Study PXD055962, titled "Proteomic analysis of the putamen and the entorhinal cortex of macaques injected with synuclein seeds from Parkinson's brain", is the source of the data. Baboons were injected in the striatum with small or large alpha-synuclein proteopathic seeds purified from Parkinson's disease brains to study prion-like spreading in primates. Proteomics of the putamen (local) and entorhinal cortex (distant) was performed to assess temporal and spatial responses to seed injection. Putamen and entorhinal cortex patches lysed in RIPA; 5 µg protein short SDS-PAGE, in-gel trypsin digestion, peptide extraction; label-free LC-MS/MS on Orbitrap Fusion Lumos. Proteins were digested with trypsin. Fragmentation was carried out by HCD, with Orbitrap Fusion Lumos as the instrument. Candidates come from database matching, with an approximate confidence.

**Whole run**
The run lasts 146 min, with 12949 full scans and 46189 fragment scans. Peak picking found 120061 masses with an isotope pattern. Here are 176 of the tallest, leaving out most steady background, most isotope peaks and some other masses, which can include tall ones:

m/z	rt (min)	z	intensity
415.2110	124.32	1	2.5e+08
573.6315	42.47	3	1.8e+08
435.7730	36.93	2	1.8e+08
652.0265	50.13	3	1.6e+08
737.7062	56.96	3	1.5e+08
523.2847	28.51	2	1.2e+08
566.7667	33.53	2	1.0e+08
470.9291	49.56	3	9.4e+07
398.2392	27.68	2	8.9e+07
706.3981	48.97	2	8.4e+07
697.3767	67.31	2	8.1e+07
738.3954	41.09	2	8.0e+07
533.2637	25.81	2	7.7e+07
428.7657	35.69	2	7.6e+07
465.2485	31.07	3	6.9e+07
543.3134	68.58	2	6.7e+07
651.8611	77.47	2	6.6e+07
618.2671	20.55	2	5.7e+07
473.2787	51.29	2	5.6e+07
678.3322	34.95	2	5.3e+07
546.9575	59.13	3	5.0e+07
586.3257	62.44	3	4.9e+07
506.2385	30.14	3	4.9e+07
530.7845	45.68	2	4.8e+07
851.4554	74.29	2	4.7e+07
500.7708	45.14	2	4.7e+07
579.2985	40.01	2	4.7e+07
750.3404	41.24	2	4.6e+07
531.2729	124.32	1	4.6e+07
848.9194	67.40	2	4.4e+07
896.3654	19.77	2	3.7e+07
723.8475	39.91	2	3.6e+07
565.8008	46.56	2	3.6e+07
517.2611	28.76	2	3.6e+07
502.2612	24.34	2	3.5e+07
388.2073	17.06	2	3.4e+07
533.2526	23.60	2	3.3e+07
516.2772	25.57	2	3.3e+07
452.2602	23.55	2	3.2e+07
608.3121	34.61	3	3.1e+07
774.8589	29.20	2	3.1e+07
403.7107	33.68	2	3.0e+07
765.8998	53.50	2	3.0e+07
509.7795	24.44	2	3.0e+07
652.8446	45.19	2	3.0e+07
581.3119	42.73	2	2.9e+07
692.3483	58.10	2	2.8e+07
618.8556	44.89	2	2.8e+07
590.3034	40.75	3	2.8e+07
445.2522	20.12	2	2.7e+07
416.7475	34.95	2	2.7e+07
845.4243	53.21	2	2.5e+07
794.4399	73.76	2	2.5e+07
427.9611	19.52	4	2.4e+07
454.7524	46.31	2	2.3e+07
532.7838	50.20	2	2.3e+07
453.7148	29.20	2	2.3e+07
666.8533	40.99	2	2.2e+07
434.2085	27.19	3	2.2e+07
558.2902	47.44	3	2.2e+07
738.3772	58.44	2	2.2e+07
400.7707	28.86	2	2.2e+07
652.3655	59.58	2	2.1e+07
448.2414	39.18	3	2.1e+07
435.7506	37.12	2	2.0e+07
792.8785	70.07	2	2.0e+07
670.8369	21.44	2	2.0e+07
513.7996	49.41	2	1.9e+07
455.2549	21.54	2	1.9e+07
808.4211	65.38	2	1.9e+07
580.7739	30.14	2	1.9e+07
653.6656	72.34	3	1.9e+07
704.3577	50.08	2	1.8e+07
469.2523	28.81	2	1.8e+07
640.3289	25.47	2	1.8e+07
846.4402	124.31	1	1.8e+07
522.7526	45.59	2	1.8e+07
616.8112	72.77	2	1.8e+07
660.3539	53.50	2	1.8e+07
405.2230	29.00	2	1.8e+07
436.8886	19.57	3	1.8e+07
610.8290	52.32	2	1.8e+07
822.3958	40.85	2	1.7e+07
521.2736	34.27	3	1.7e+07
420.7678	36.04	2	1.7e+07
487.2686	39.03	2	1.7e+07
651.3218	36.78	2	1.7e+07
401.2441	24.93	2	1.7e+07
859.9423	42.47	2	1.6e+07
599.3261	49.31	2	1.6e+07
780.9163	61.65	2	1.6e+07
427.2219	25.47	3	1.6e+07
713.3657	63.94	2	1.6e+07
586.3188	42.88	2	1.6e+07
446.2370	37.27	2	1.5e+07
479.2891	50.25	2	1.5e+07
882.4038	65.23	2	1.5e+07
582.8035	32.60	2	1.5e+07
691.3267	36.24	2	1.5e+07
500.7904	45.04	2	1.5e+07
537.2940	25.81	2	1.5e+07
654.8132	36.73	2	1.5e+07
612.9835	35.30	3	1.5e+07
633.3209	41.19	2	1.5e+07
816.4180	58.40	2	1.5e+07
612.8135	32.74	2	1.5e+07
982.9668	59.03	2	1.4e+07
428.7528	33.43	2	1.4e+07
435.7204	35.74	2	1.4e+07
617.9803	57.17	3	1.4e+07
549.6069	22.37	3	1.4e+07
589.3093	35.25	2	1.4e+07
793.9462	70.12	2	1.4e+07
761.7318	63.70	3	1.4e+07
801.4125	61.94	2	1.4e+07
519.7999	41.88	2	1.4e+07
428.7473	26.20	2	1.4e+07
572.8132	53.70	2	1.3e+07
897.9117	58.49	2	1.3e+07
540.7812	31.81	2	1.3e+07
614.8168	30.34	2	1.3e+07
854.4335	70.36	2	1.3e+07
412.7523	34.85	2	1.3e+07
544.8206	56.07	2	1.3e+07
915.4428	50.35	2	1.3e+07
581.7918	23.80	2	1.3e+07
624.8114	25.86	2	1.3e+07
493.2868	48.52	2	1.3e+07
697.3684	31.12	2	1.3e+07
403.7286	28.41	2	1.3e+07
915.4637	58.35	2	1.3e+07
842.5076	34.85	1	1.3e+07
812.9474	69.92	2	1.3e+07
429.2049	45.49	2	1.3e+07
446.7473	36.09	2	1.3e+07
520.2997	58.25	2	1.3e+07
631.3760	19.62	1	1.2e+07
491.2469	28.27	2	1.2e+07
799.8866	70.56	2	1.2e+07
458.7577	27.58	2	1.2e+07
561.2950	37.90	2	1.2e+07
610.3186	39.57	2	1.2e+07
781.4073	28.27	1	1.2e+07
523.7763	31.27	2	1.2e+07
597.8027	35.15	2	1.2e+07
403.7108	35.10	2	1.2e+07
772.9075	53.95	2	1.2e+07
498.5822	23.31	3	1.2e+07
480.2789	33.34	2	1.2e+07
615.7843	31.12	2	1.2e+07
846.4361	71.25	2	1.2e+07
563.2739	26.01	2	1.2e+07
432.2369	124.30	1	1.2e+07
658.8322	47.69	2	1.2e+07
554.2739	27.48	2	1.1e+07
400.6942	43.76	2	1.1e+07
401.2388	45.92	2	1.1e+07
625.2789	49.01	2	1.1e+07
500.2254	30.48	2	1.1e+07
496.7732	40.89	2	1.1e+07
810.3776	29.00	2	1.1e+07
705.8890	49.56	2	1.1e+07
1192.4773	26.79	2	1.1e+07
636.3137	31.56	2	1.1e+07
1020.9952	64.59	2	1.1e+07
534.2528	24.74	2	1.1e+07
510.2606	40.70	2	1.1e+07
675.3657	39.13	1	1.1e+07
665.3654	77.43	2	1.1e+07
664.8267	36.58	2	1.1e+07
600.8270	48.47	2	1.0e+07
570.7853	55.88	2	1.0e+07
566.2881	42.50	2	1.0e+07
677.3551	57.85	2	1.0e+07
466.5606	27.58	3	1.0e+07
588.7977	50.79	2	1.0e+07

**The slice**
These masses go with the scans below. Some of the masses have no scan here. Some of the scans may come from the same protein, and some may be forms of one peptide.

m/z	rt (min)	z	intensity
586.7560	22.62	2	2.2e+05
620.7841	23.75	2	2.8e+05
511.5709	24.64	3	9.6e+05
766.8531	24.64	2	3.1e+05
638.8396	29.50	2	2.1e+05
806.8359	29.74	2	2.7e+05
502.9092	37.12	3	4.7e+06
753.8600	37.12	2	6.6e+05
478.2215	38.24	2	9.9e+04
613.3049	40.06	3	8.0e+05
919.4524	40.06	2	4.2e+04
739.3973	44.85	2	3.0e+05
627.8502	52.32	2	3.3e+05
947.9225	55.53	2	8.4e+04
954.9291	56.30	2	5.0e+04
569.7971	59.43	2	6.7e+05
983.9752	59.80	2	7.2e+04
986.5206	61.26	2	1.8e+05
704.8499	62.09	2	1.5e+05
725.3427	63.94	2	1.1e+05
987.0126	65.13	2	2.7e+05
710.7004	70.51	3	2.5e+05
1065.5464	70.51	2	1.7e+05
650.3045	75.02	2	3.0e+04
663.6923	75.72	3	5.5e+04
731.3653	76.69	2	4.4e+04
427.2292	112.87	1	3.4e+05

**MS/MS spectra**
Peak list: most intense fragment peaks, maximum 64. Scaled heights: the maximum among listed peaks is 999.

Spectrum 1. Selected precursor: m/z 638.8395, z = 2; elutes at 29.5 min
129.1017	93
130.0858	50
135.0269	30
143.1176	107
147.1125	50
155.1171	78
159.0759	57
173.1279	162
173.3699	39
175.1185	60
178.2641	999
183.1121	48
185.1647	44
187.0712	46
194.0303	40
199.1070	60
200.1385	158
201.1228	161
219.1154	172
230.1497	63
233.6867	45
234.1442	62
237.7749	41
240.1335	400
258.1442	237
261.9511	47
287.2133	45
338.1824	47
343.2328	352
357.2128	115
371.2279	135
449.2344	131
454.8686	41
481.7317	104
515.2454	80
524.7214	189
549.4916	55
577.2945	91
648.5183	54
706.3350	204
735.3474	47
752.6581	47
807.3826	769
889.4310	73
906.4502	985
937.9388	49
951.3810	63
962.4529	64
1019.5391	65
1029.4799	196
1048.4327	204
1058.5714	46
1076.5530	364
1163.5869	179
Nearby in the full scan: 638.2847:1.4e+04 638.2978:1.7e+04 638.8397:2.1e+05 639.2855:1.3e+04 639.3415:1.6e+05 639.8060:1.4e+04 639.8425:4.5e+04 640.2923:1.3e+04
Labelled peaks: 906.4502 = y8 | 807.3826 = y7 | 240.1335 = b3-H2O | 1076.5530 = y10 | 343.2328 = a4 | 258.1442 = b3 | 706.3350 = y6 | 1163.5869 = y11 | 173.1279 = a2 | 201.1228 = b2 | 371.2279 = b4 | 449.2344 = y4 | 357.2128 = int. SGIV | 129.1017 = y1-H2O | 577.2945 = y5 | 889.4310 = y8-NH3 | 1019.5391 = y9 | 230.1497 = a3 | 234.1442 = y2 | 147.1125 = y1 | 130.0858 = y1-NH3 | 183.1121 = b2-H2O
Hits:
* LSGIVTEQTNSK [near certain, 99%]

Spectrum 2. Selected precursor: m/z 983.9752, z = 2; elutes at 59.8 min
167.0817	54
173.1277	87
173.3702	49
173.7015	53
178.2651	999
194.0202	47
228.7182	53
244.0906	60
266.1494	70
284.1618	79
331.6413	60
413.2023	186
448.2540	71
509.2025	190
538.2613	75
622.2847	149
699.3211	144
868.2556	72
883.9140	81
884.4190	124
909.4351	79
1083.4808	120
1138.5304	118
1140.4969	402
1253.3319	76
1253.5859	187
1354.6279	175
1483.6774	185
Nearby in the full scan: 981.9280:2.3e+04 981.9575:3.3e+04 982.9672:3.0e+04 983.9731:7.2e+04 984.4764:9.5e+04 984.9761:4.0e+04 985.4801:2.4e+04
Labelled peaks: 1140.4969 = y10 | 509.2025 = y4 | 1253.5859 = y11 | 413.2023 = int. PSVE | 1483.6774 = y13 | 1354.6279 = y12 | 622.2847 = y5 | 884.4190 = y16²⁺ isotope | 1083.4808 = y9 | 173.1277 = a2 | 883.9140 = y16²⁺ | 909.4351 = y8 | 284.1618 = int. PSV | 266.1494 = int. PSV-H2O
Hits:
* SLPSVETLGC[+71.0371]TSVIC[+57.0215]SDK [very likely, 90%]

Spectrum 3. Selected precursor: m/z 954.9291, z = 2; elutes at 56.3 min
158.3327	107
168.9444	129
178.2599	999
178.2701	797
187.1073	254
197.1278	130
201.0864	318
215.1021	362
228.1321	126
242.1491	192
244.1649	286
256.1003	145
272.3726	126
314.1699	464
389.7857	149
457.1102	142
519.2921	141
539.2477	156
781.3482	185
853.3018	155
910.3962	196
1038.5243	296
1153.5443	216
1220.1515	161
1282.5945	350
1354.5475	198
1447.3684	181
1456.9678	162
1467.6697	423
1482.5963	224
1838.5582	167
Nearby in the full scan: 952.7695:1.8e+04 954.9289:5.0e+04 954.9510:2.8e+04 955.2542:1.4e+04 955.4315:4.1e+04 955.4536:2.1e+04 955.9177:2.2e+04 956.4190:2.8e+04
Labelled peaks: 314.1699 = b3 | 215.1021 = b2 | 187.1073 = a2 | 1482.5963 = y12 | 1354.5475 = y11 | 910.3962 = y7 | 781.3482 = y6
Hits:
* DVVIQDDDVEC[+57.0215]TMVE[+14.0157]K [long shot, 35%]

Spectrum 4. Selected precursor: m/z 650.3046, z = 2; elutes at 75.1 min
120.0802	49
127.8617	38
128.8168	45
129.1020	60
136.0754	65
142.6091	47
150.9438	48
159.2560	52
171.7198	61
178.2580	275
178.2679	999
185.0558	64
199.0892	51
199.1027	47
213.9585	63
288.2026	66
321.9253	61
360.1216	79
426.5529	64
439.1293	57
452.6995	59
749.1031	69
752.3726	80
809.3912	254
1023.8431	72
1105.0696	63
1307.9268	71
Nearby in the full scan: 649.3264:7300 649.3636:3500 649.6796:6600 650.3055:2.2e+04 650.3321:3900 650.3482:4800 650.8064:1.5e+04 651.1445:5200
Labelled peaks: 809.3912 = y6 | 752.3726 = y5 | 360.1216 = b3-H2O | 288.2026 = y2 | 136.0754 = Imm-Y
Hits:
* [+42.0106]-SM[+15.9949]TLGYWDIR [very likely, 90%]

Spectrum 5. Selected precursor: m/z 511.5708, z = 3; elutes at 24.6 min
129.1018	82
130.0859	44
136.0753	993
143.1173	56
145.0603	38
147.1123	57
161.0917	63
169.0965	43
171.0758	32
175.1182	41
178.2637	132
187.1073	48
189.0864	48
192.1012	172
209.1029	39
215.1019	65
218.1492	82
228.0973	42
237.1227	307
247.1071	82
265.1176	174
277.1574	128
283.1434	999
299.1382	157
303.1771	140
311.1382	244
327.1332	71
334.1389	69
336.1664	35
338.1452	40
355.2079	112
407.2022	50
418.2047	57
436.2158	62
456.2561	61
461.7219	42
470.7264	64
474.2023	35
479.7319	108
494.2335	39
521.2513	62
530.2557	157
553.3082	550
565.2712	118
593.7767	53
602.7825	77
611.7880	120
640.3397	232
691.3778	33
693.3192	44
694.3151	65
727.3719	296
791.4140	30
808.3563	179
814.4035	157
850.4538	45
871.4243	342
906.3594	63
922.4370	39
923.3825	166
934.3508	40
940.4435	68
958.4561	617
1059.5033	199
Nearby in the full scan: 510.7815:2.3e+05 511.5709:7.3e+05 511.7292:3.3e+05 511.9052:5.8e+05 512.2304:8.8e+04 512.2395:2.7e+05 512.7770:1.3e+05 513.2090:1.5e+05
Labelled peaks: 283.1434 = a2 | 136.0753 = Imm-Y | 958.4561 = y10 | 553.3082 = y5 | 871.4243 = y9 | 237.1227 = int. YT-CO | 727.3719 = y7 | 311.1382 = b2 | 640.3397 = y6 | 1059.5033 = y11 | 265.1176 = int. YT | 299.1382 = int. YY-CO | 814.4035 = y8 | 530.2557 = y11²⁺ | 277.1574 = y5²⁺ | 611.7880 = y12²⁺ | 355.2079 = y3 | 479.7319 = y10²⁺ | 247.1071 = int. YT-H2O | 218.1492 = y2 | 129.1018 = y1-H2O | 602.7825 = y12-H2O²⁺ | 327.1332 = int. YY | 940.4435 = y10-H2O | 470.7264 = y10-H2O²⁺ | 161.0917 = int. TS-CO | 521.2513 = y11-H2O²⁺ | 436.2158 = y9²⁺ | 456.2561 = y4 | 147.1123 = y1 | 407.2022 = int. PTHA | 189.0864 = int. TS | 130.0859 = y1-NH3 | 693.3192 = y13²⁺ | 209.1029 = int. HA | 145.0603 = int. SG | 474.2023 = b3 | 336.1664 = int. PTH | 171.0758 = int. TS-H2O
Hits:
* FYYTSGSSSPTHAK [near certain, 99%]
Likely also present: VDNEFDQR, charge 2, m/z 511.73; its peaks: 175.1182 = y1 | 215.1019 = b2 | 303.1771 = y2 | 418.2047 = y3 | 565.2712 = y4 | 694.3151 = y5 | 808.3563 = y6 | 923.3825 = y7

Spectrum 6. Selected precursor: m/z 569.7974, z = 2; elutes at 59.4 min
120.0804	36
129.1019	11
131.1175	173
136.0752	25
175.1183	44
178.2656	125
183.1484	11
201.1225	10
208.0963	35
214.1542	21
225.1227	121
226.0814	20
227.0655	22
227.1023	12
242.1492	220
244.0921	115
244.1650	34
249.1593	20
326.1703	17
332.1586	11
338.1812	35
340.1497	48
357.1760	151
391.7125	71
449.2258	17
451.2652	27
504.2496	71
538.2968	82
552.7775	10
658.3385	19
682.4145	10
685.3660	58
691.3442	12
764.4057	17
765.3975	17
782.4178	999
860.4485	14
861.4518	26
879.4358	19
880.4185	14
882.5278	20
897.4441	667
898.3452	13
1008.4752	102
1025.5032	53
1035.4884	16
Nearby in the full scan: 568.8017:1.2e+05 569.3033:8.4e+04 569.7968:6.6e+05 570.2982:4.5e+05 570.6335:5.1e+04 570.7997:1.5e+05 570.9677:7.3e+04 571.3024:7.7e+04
Labelled peaks: 782.4178 = y6 | 897.4441 = y7 | 242.1492 = b2 | 357.1760 = b3 | 225.1227 = b2-NH3 | 244.0921 = int. QD | 1008.4752 = y8-NH3 | 538.2968 = y4 | 391.7125 = y6²⁺ | 504.2496 = y8-H2O²⁺ | 685.3660 = y5 | 1025.5032 = y8 | 340.1497 = b3-NH3 | 175.1183 = y1 | 120.0804 = Imm-F | 338.1812 = y2 | 451.2652 = y3 | 136.0752 = Imm-Y | 214.1542 = a2 | 879.4358 = y7-H2O | 449.2258 = y7²⁺ | 765.3975 = y6-NH3 | 764.4057 = y6-H2O | 880.4185 = y7-NH3 | 332.1586 = int. PFS | 201.1225 = int. SL
Hits:
* LQDPFSLYR [near certain, 99%]

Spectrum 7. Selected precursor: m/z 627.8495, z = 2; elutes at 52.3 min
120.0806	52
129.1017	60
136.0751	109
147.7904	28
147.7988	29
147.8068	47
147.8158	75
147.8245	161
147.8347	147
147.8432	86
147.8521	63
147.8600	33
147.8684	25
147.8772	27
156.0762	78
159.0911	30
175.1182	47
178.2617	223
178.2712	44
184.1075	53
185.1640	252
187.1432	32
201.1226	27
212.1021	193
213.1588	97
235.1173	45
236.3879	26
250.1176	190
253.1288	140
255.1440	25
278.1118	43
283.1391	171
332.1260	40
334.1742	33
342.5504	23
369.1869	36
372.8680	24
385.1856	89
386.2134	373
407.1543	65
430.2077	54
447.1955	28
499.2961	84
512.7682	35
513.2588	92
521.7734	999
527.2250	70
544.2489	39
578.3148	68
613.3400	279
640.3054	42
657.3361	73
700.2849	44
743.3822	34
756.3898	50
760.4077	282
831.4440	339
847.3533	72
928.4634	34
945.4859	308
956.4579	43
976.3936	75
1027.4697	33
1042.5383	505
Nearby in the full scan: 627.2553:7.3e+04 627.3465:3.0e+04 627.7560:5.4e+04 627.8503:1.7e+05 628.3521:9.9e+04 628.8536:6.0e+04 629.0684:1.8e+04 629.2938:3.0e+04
Labelled peaks: 521.7734 = y9²⁺ | 1042.5383 = y9 | 386.2134 = y3 | 831.4440 = y7 | 945.4859 = y8 | 760.4077 = y6 | 613.3400 = y5 | 185.1640 = a2 | 212.1021 = int. PN | 283.1391 = int. PNA | 213.1588 = b2 | 513.2588 = y9-NH3²⁺ | 499.2961 = y4 | 657.3361 = int. PNAFNI | 578.3148 = y10²⁺ | 430.2077 = int. PNAF | 184.1075 = int. PN-CO | 120.0806 = Imm-F | 175.1182 = y1 | 544.2489 = int. PNAFN | 369.1869 = y3-NH3 | 928.4634 = y8-NH3 | 743.3822 = y6-NH3 | 447.1955 = int. NAFN
Hits:
* VLPNAFNIPNR [near certain, 99%]

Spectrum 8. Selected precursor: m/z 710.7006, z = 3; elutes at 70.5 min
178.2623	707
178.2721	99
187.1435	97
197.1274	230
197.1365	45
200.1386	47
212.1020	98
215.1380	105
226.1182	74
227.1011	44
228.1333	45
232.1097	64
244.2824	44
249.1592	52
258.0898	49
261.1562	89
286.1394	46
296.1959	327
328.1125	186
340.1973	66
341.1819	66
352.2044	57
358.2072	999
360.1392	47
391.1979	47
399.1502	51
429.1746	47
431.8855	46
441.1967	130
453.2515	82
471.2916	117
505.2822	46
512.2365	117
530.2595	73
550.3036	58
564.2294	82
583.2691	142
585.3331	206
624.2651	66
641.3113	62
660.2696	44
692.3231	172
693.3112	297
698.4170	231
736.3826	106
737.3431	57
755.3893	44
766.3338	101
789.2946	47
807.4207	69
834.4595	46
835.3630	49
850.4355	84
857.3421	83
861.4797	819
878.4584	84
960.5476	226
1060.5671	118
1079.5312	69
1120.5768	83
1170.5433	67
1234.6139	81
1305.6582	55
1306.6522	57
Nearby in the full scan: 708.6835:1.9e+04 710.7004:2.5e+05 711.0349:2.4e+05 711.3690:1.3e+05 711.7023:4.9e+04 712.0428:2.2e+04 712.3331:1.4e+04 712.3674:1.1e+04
Labelled peaks: 358.2072 = y3 | 861.4797 = y7 | 296.1959 = b3-H2O | 698.4170 = y6 | 197.1274 = b2-H2O | 960.5476 = y8 | 585.3331 = y5 | 328.1125 = int. PDD | 583.2691 = int. PDDIAA | 441.1967 = int. PDDI | 471.2916 = y4 | 512.2365 = int. PDDIA | 736.3826 = b7-H2O | 215.1380 = b2 | 212.1020 = int. PN | 187.1435 = a2 | 261.1562 = y2 | 878.4584 = b9-H2O | 1120.5768 = y9 | 1234.6139 = y10 | 807.4207 = b8-H2O | 1170.5433 = b11 | 340.1973 = y3-H2O | 341.1819 = y3-NH3 | 641.3113 = b6 | 1306.6522 = y11 isotope | 1305.6582 = y11 | 391.1979 = int. YLN | 200.1386 = int. LN-CO | 228.1333 = int. LN
Hits:
* LTVPDDIAANC[+57.0215]VYLNIPNK [near certain, 99%]

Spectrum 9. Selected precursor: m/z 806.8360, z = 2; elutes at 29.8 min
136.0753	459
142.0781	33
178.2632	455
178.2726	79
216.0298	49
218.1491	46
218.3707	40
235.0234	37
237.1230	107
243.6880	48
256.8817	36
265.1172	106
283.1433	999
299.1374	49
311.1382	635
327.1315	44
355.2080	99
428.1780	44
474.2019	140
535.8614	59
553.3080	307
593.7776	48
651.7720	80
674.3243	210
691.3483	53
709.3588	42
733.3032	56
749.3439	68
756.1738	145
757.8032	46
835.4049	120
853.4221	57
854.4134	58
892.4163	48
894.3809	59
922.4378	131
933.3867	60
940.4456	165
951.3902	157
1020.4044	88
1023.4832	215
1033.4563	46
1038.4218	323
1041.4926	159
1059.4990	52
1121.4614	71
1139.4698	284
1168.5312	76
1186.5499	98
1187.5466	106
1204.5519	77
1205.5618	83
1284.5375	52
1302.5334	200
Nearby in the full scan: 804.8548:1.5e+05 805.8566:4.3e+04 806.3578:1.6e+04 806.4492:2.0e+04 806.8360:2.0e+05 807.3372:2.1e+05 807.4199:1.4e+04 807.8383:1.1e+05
Relative to scan 5, the neutral mass is about 79.97 Da heavier. Shared peaks include that scan's b2, b3, y2, y3 and y5. Shifted by that mass, divided by the ion's charge: scan 5's y9 to 951.3902, y10 to 1038.4218, y11 to 1139.4698, y12²⁺ to 651.7720, y13²⁺ to 733.3032.
Labelled peaks: 283.1433 = a2 | 311.1382 = b2 | 136.0753 = Imm-Y | 1038.4218 = y10 | 553.3080 = y5 | 1139.4698 = y11 | 1302.5334 = y12 | 940.4456 = y10-H3PO4 | 1041.4926 = y11-H3PO4 | 951.3902 = y9 | 474.2019 = b3 | 237.1230 = int. YT-CO | 265.1172 = int. YT | 355.2080 = y3 | 1020.4044 = y10-H2O | 1205.5618 = y12-H3PO4 isotope | 651.7720 = y12²⁺ | 1204.5519 = y12-H3PO4 | 1121.4614 = y11-H2O | 933.3867 = y9-H2O | 853.4221 = y9-H3PO4 | 733.3032 = y13²⁺ | 299.1374 = int. YY-CO | 218.1491 = y2 | 428.1780 = int. YYT | 327.1315 = int. YY | 709.3588 = y7-H3PO4
Hits:
* FYYTSGSSS[+79.9663]PTHAK [likely, 75%]
* FYYTSGSS[+79.9663]SPTHAK [long shot, 15%]

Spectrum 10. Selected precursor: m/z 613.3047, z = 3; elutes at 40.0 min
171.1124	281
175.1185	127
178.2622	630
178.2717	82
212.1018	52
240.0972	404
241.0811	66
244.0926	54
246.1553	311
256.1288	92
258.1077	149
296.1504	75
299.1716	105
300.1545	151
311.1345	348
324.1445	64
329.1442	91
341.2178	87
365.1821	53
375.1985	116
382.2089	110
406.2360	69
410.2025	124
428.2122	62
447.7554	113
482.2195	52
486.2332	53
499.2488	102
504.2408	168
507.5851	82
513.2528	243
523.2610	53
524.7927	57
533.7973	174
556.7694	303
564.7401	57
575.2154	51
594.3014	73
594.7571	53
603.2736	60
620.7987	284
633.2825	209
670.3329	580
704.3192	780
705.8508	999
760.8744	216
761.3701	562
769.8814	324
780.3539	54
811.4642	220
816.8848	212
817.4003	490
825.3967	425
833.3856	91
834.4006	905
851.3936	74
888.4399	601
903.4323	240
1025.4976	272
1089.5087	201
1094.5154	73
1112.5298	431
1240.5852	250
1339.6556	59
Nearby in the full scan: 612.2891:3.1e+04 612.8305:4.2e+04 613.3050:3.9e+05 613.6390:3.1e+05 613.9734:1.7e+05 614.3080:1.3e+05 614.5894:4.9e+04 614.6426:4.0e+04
Labelled peaks: 705.8508 = y13²⁺ | 834.4006 = y15²⁺ | 704.3192 = y6 | 888.4399 = y8 | 670.3329 = y12²⁺ | 761.3701 = y14-NH3²⁺ | 817.4003 = y7 | 1112.5298 = y10 | 825.3967 = y15-H2O²⁺ | 240.0972 = int. EQ-H2O | 311.1345 = int. EQA-H2O | 769.8814 = y14²⁺ | 246.1553 = y2 | 556.7694 = y10²⁺ | 620.7987 = y11²⁺ | 171.1124 = b2 | 1025.4976 = y9 | 1240.5852 = y11 | 513.2528 = y9²⁺ | 760.8744 = y14-H2O²⁺ | 633.2825 = y5 | 504.2408 = y4 | 300.1545 = b3 | 258.1077 = int. EQ | 175.1185 = y1 | 410.2025 = b4-H2O | 375.1985 = y3 | 299.1716 = int. QAV | 499.2488 = b5 | 329.1442 = int. EQA | 594.3014 = y16³⁺ | 1094.5154 = y10-H2O | 428.2122 = b4 | 1339.6556 = y12 | 486.2332 = y4-H2O | 482.2195 = b5-NH3
Hits:
* GIEQAVQSHAIAEEEAR [near certain, 99%]

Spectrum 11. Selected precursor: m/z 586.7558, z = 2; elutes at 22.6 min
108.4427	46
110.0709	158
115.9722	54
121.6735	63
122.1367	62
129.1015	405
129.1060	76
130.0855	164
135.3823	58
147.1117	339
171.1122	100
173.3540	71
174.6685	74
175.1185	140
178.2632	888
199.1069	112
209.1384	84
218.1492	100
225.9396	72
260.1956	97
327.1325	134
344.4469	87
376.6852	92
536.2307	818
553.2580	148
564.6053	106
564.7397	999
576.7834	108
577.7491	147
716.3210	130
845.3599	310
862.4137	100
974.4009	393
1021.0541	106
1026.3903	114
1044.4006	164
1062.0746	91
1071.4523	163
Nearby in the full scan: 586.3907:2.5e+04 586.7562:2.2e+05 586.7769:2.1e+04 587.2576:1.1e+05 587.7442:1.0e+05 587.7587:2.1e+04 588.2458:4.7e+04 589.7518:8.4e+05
Labelled peaks: 536.2307 = y9²⁺ | 129.1015 = y1-H2O | 974.4009 = y8 | 147.1117 = y1 | 845.3599 = y7 | 130.0855 = y1-NH3 | 1071.4523 = y9 | 553.2580 = y5 | 577.7491 = precursor-H2O²⁺ | 716.3210 = y6 | 1026.3903 = b9 | 199.1069 = b2 | 171.1122 = a2 | 218.1492 = y2
Hits:
* TPEEYPESAK with a sodium ion in place of a proton (+21.982 Da); the site is not settled [very likely, 90%]

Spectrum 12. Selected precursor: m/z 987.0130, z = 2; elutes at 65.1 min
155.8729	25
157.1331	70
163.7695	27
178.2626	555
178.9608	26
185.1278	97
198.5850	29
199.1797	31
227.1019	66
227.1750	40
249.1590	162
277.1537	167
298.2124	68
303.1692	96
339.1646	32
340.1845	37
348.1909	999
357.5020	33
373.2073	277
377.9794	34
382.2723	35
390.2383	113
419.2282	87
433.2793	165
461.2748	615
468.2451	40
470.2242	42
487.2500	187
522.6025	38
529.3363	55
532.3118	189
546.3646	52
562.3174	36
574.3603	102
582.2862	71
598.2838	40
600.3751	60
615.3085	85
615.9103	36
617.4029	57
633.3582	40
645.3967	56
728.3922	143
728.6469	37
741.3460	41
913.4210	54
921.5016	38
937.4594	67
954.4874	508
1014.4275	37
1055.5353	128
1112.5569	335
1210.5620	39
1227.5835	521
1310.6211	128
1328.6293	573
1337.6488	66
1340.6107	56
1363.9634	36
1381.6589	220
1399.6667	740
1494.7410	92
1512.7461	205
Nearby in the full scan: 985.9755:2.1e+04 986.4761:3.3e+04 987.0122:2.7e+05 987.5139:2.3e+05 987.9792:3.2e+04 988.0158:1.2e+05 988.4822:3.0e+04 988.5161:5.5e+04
Labelled peaks: 348.1909 = b3 | 1399.6667 = y13 | 461.2748 = b4 | 1328.6293 = y12 | 1227.5835 = y11 | 954.4874 = y8 | 1112.5569 = y10 | 373.2073 = y3 | 1381.6589 = y13-H2O | 1512.7461 = y14 | 487.2500 = y4 | 277.1537 = int. LY | 433.2793 = a4 | 249.1590 = int. LY-CO | 728.3922 = y6 | 1055.5353 = y9 | 1310.6211 = y12-H2O | 390.2383 = int. LYL | 574.3603 = b5 | 185.1278 = b2 | 1494.7410 = y14-H2O | 615.3085 = y5 | 582.2862 = int. PELQN | 157.1331 = a2 | 298.2124 = int. LIA | 937.4594 = y8-NH3 | 227.1019 = int. PE | 617.4029 = a6 | 645.3967 = b6 | 546.3646 = a5 | 470.2242 = y4-NH3 | 227.1750 = int. LI | 598.2838 = y5-NH3 | 468.2451 = int. PELQ | 1210.5620 = y11-NH3 | 340.1845 = int. PEL | 199.1797 = int. LI-CO
Hits:
* ALYLIATN[+0.9840]GTPELQNPEK [near certain, 99%]

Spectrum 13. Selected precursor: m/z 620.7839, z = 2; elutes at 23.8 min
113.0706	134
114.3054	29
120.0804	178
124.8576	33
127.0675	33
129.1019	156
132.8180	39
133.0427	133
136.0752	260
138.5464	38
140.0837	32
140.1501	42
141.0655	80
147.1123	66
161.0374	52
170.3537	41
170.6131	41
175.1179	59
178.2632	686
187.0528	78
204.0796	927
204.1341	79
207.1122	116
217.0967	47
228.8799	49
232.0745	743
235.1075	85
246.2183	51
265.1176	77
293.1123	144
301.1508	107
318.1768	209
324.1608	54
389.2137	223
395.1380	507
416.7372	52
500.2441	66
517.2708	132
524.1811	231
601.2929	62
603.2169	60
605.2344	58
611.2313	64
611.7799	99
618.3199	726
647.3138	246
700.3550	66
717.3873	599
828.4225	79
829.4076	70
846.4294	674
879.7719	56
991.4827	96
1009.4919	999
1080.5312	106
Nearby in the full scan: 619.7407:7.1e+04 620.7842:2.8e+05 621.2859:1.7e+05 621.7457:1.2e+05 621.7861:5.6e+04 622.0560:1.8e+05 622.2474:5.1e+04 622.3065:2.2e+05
Labelled peaks: 1009.4919 = y9 | 204.0796 = a2 | 232.0745 = b2 | 618.3199 = y6 | 846.4294 = y8 | 717.3873 = y7 | 395.1380 = b3 | 136.0752 = Imm-Y | 524.1811 = b4 | 389.2137 = y4 | 318.1768 = y3 | 129.1019 = y1-H2O | 293.1123 = int. YE | 133.0427 = a1 | 517.2708 = y5 | 207.1122 = int. AY-CO | 301.1508 = y3-NH3 | 1080.5312 = y10 | 611.7799 = precursor-H2O²⁺ | 991.4827 = y9-H2O | 235.1075 = int. AY | 828.4225 = y8-H2O | 204.1341 = y2 | 265.1176 = int. YE-CO | 829.4076 = y8-NH3 | 500.2441 = y5-NH3 | 700.3550 = y7-NH3 | 147.1123 = y1 | 601.2929 = y6-NH3 | 605.2344 = b5-H2O
Hits:
* C[+57.0215]AYEVTQANGK [near certain, 99%]

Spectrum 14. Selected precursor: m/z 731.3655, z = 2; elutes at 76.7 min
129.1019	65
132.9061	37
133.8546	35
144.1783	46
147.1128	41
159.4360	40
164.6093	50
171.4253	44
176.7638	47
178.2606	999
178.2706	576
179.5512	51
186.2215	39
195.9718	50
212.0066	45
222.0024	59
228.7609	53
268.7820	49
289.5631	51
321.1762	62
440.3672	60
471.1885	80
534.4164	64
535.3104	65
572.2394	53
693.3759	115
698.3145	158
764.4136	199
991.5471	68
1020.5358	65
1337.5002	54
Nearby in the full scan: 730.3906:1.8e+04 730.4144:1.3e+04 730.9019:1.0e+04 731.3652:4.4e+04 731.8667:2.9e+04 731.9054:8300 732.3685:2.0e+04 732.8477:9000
Labelled peaks: 764.4136 = y8 | 698.3145 = b6 | 693.3759 = y7 | 471.1885 = b4 | 991.5471 = y10 | 129.1019 = y1-H2O | 535.3104 = y5 | 321.1762 = y3 | 147.1128 = y1
Hits:
* [-17.0265]-QDLMNIAGTTLSSK [very likely, 90%]

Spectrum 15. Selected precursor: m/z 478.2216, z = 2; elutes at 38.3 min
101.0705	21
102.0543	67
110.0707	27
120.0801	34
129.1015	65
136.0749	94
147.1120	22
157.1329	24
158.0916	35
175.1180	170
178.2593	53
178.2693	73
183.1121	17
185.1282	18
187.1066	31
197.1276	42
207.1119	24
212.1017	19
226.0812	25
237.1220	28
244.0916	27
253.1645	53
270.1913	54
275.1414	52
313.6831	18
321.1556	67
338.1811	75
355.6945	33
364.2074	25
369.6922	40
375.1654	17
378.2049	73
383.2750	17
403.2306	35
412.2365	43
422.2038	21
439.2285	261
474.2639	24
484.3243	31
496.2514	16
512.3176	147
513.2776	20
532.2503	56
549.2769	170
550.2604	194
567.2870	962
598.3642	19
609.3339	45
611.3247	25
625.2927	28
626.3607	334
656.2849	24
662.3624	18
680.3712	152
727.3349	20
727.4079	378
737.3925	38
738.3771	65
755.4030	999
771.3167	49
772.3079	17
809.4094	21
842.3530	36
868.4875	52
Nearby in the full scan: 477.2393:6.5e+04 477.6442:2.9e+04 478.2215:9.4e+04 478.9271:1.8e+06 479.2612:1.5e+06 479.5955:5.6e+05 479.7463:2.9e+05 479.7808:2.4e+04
Labelled peaks: 321.1556 = y2 | 129.1015 = y1-H2O | 771.3167 = y6 | 842.3530 = y7 | 120.0801 = Imm-F | 656.2849 = y5 | 157.1329 = a2 | 147.1120 = y1 | 185.1282 = b2
Hits:
* IADFGMC[+71.0371]K [toss-up, 40%]

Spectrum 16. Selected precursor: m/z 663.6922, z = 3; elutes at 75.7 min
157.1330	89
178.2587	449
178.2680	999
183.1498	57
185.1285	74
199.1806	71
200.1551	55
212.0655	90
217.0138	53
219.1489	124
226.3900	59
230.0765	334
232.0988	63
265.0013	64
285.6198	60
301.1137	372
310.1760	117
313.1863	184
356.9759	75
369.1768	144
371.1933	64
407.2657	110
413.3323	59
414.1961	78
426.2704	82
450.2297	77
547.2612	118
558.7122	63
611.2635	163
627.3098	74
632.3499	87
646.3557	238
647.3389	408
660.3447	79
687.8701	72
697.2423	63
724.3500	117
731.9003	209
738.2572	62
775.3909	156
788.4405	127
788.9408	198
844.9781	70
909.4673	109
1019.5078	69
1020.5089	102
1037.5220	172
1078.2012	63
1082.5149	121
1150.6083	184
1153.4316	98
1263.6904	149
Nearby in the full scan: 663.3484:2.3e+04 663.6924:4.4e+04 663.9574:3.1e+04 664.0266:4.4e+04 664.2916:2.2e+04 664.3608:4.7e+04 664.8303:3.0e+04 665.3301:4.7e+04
Labelled peaks: 301.1137 = b3 | 230.0765 = b2 | 731.9003 = y12²⁺ | 788.9408 = y13²⁺ isotope | 1150.6083 = y9 | 313.1863 = int. LAQ | 1037.5220 = y8 | 1263.6904 = y10 | 788.4405 = y13²⁺ | 310.1760 = y2 | 909.4673 = y7 | 212.0655 = b2-H2O | 632.3499 = y10²⁺ | 426.2704 = int. LLAQ | 414.1961 = b4 | 687.8701 = y11-NH3²⁺ | 844.9781 = y14²⁺ | 1019.5078 = y8-H2O
Hits:
* DNALLAQLIQDK[+57.0215]LDAYK [toss-up, 60%]
* DNALLAQLIQDKLD[+57.0215]AYK [long shot, 5%]
* DNALLAQLIQD[+57.0215]KLDAYK [long shot, 5%]

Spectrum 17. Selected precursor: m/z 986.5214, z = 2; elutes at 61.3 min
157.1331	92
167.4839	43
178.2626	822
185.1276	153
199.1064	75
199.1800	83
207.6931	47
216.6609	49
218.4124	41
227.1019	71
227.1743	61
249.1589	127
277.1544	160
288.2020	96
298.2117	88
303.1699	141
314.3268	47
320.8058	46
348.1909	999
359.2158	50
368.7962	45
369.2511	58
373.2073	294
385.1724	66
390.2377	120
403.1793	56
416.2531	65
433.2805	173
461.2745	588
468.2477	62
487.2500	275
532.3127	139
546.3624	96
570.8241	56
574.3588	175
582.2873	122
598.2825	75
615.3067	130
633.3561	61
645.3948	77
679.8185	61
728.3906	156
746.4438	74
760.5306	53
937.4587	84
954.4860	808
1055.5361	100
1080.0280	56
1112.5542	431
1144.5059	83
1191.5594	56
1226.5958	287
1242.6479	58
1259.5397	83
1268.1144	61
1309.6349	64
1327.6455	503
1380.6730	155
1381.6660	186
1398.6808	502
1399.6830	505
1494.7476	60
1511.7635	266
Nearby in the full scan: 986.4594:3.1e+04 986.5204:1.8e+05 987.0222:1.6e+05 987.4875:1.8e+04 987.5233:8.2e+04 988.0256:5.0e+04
Compared with scan 12, this peptide measures about 0.98 Da lighter. Shared peaks include scan 12's b6, y3, y4, y5, y6, y8, y9 and y10. Shifted by that mass: that scan's y11 to 1226.5958, y12 to 1327.6455, y13 to 1398.6808, y14 to 1511.7635.
Labelled peaks: 348.1909 = b3 | 954.4860 = y8 | 461.2745 = b4 | 1399.6830 = y13 isotope | 1327.6455 = y12 | 1398.6808 = y13 | 1112.5542 = y10 | 373.2073 = y3 | 1226.5958 = y11 | 487.2500 = y4 | 1511.7635 = y14 | 1381.6660 = y13-NH3 | 574.3588 = b5 | 433.2805 = a4 | 277.1544 = int. LY | 728.3906 = y6 | 1380.6730 = y13-H2O | 185.1276 = b2 | 615.3067 = y5 | 249.1589 = int. LY-CO | 582.2873 = int. PELQN | 390.2377 = int. LYL | 1055.5361 = y9 | 546.3624 = a5 | 157.1331 = a2 | 298.2117 = int. LIA | 937.4587 = y8-NH3 | 199.1800 = int. LI-CO | 645.3948 = b6 | 598.2825 = y5-NH3 | 199.1064 = int. TP | 746.4438 = b7 | 227.1019 = int. PE | 385.1724 = int. GTPE | 1309.6349 = y12-H2O | 227.1743 = int. LI | 1494.7476 = y14-NH3
Hits:
* ALYLIATNGTPELQNPEK [near certain, 99%]

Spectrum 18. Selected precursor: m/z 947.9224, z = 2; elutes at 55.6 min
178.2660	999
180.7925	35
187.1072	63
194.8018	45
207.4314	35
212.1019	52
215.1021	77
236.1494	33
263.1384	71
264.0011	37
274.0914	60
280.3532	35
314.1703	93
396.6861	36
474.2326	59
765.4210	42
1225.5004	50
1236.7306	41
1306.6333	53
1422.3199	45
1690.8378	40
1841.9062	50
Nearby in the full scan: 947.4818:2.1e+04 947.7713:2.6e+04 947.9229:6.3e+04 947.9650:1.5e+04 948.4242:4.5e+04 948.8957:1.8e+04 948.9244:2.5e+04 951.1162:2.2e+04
Labelled peaks: 314.1703 = b3 | 215.1021 = b2 | 187.1072 = a2 | 1225.5004 = y10
Hits:
* DVVIQDDDVEC[+57.0215]TMVEK [toss-up, 60%]

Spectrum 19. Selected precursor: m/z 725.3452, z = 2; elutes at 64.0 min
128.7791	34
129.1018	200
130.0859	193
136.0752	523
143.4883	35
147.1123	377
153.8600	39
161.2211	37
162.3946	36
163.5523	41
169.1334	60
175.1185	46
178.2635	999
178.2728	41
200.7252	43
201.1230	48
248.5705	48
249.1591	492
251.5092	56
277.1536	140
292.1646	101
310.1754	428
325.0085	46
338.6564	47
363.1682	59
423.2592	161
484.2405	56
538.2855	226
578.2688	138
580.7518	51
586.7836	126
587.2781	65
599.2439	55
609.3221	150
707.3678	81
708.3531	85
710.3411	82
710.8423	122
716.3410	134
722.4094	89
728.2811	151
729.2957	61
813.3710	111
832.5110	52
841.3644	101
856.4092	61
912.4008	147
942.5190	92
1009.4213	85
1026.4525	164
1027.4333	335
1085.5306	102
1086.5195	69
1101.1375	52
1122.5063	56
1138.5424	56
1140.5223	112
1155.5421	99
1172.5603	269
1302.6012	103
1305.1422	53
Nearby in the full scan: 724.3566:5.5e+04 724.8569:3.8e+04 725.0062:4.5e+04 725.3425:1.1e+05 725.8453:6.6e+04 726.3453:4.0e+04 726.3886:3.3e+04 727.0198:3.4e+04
Labelled peaks: 136.0752 = Imm-Y | 249.1591 = a2 | 310.1754 = y2 | 147.1123 = y1 | 1027.4333 = b9 | 538.2855 = y4 | 129.1018 = y1-H2O | 130.0859 = y1-NH3 | 423.2592 = y3 | 728.2811 = b6 | 609.3221 = y5 | 912.4008 = b8 | 277.1536 = b2 | 578.2688 = y10-H2O²⁺ | 716.3410 = precursor-H2O²⁺ | 1140.5223 = b10 | 813.3710 = a7 | 841.3644 = b7 | 292.1646 = y2-H2O | 722.4094 = y6 | 1009.4213 = b9-H2O | 1122.5063 = b10-H2O | 201.1230 = int. IS
Hits:
* YISPDQLADLYK, carrying an aluminium ion in place of three protons (+23.958 Da) at an undetermined site [very likely, 90%]

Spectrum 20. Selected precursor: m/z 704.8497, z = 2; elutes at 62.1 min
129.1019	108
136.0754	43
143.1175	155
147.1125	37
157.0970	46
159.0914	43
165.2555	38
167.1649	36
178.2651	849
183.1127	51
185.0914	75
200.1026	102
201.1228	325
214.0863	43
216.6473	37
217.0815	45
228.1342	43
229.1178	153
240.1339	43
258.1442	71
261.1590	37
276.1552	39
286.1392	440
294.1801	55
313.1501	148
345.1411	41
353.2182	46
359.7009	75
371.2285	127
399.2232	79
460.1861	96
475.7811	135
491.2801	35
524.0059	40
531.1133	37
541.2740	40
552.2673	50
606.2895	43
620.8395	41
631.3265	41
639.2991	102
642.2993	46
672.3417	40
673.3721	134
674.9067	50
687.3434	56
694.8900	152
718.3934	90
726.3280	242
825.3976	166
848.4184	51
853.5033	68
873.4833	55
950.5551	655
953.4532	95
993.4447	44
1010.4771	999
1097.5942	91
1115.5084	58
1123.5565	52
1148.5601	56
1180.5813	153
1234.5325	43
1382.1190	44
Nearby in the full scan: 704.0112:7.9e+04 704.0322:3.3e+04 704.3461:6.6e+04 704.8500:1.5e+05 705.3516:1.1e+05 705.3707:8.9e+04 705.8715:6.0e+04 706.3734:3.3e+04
Labelled peaks: 1010.4771 = y9 | 286.1392 = b3 | 201.1228 = a2 | 726.3280 = y6 | 825.3976 = y7 | 229.1178 = b2 | 1180.5813 = y11 | 371.2285 = a4 | 129.1019 = y1-H2O | 639.2991 = y5 | 953.4532 = y8 | 399.2232 = b4 | 258.1442 = a3 | 1123.5565 = y10 | 552.2673 = y4 | 993.4447 = y9-NH3 | 228.1342 = int. QV | 276.1552 = y2 | 147.1125 = y1
Hits:
* N[+0.9840]LGIGQVSSFEEK [near certain, 98%]

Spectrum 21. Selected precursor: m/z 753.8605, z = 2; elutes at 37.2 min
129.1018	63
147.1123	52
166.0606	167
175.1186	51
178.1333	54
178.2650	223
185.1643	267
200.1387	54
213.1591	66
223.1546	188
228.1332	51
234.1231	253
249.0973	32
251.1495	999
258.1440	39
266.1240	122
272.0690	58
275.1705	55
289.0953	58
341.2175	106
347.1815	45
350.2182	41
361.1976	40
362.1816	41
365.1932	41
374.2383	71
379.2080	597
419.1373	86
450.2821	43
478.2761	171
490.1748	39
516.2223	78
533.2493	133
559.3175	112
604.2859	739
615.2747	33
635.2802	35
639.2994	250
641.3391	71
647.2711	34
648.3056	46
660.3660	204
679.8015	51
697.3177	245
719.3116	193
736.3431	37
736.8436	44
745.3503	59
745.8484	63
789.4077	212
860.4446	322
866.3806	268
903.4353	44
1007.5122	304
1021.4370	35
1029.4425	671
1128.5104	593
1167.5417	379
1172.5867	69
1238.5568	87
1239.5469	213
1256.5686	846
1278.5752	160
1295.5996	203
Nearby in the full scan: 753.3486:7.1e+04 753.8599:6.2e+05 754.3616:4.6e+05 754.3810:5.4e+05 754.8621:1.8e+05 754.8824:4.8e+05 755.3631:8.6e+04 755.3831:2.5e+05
Labelled peaks: 251.1495 = b2 | 1256.5686 = y10 | 604.2859 = y5 | 1029.4425 = y8 | 379.2080 = b3 | 1128.5104 = y9 | 866.3806 = y7 | 697.3177 = y11²⁺ | 1239.5469 = y10-NH3 | 719.3116 = y6 | 223.1546 = a2 | 478.2761 = b4 | 533.2493 = y4 | 266.1240 = int. HQ | 1238.5568 = y10-H2O | 516.2223 = y4-NH3 | 641.3391 = b5 | 745.8484 = precursor-NH3²⁺ isotope | 745.3503 = precursor-NH3²⁺ | 200.1387 = int. QV-CO | 228.1332 = int. QV | 175.1186 = y1 | 903.4353 = b7 | 450.2821 = a4 | 365.1932 = int. HQV | 362.1816 = b3-NH3 | 361.1976 = b3-H2O
Hits:
* LHQVYFDAPTC[+57.0215]R [near certain, 99%]

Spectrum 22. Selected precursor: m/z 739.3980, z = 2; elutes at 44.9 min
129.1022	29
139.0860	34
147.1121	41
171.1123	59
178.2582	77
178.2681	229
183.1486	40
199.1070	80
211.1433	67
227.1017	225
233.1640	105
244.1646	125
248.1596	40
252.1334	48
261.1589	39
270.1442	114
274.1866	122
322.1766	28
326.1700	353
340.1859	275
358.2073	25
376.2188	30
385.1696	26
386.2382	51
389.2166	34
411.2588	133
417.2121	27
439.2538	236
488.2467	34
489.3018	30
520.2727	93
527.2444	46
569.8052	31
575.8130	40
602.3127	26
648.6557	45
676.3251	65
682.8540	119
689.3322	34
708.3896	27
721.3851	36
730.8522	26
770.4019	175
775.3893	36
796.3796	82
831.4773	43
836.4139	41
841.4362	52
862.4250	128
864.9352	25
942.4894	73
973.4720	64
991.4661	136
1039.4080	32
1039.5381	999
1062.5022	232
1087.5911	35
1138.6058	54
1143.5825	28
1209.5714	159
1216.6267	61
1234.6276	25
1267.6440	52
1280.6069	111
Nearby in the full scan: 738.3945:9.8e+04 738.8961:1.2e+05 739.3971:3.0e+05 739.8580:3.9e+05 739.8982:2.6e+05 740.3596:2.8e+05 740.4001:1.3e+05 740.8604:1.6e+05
Labelled peaks: 1039.5381 = y11 | 326.1700 = int. PEV | 340.1859 = b3 | 439.2538 = b4 | 227.1017 = int. PE | 770.4019 = y8 | 411.2588 = a4 | 244.1646 = y2 | 682.8540 = y14²⁺ | 520.2727 = y11²⁺ | 942.4894 = y10 | 211.1433 = b2 | 1216.6267 = b13-H2O | 1138.6058 = y12 | 841.4362 = y9 | 1267.6440 = y13 | 386.2382 = y4 | 527.2444 = int. PATDAA | 147.1121 = y1 | 183.1486 = a2 | 569.8052 = y12²⁺ | 129.1022 = y1-H2O | 322.1766 = b3-H2O | 708.3896 = b7 | 385.1696 = int. PATD | 602.3127 = y6 | 1234.6276 = b13
Hits:
* IPEVPTAPATDAAPK [near certain, 99%]
Likely also present: TPAFAESVTEGDVR, charge 2, m/z 739.86; its peaks: 199.1070 = b2 | 270.1442 = b3 | 274.1866 = y2 | 417.2121 = b4 | 488.2467 = b5 | 676.3251 = y6 | 775.3893 = y7 | 862.4250 = y8 | 991.4661 = y9 | 1062.5022 = y10 | 1209.5714 = y11 | 1280.6069 = y12

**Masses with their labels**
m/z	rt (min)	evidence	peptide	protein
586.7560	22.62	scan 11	TPEEYPESAK, carrying a sodium ion in place of a proton (+21.982 Da) at an undetermined site	Uncharacterized protein (A0A2I3LYP1)
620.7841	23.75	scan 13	C[+57.0215]AYEVTQANGK	STXBP1
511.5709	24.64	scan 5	FYYTSGSSSPTHAK	CLDN11
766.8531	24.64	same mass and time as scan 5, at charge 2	FYYTSGSSSPTHAK	CLDN11
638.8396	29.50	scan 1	LSGIVTEQTNSK	RAVE complex protein Rav1 C-terminal domain-containing protein (A0A8I5NC54)
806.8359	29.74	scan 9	FYYTSGSSS[+79.9663]PTHAK (site uncertain)	CLDN11
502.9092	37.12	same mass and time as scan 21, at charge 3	LHQVYFDAPTC[+57.0215]R	SYP
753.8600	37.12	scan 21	LHQVYFDAPTC[+57.0215]R	SYP
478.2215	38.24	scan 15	IADFGMC[+71.0371]K (only a guess)	PRKCB, if the peptide is right
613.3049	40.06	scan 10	GIEQAVQSHAIAEEEAR	IMMT
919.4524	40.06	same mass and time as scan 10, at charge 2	GIEQAVQSHAIAEEEAR	IMMT
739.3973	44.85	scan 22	IPEVPTAPATDAAPK	SEPTIN9
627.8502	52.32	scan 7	VLPNAFNIPNR	RAVE complex protein Rav1 C-terminal domain-containing protein (A0A8I5NC54)
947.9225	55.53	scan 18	DVVIQDDDVEC[+57.0215]TMVEK (uncertain)	PRKCB, if the peptide is right
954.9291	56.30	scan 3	DVVIQDDDVEC[+57.0215]TMVE[+14.0157]K (only a guess)	PRKCB, if the peptide is right
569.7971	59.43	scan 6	LQDPFSLYR	Succinate dehydrogenase [ubiquinone] iron-sulfur subunit, mitochondrial (A0A096MXT4)
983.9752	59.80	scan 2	SLPSVETLGC[+71.0371]TSVIC[+57.0215]SDK	ATP2A2
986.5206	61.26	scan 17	ALYLIATNGTPELQNPEK	PAK1
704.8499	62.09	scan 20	N[+0.9840]LGIGQVSSFEEK	MDH2
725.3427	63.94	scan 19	YISPDQLADLYK plus an aluminium ion in place of three protons (+23.958 Da), site not determined	phosphopyruvate hydratase (A0A096MWA8)
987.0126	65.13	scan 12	ALYLIATN[+0.9840]GTPELQNPEK	PAK1
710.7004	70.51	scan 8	LTVPDDIAANC[+57.0215]VYLNIPNK	Uncharacterized protein (A0A2I3LYP1)
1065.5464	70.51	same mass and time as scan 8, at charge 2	LTVPDDIAANC[+57.0215]VYLNIPNK	Uncharacterized protein (A0A2I3LYP1)
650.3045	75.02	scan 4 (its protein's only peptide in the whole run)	[+42.0106]-SM[+15.9949]TLGYWDIR	Uncharacterized protein (A0A8I5MWD8) (rests on one peptide)
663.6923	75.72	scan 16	DNALLAQLIQDK[+57.0215]LDAYK (uncertain)	STXBP1, if the peptide is right
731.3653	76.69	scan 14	[-17.0265]-QDLMNIAGTTLSSK	CCT2
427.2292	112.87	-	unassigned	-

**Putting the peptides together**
- Scans 1 and 7: 2 peptides of RAVE complex protein Rav1 C-terminal domain-containing protein (A0A8I5NC54, Papio anubis). These scans cover residues 1197-1208 and 3043-3053 of its 3058 residues.
- Scans 8 and 11: 2 peptides of Uncharacterized protein (A0A2I3LYP1, Papio anubis). These scans cover residues 212-230 and 238-247 of its 285 residues.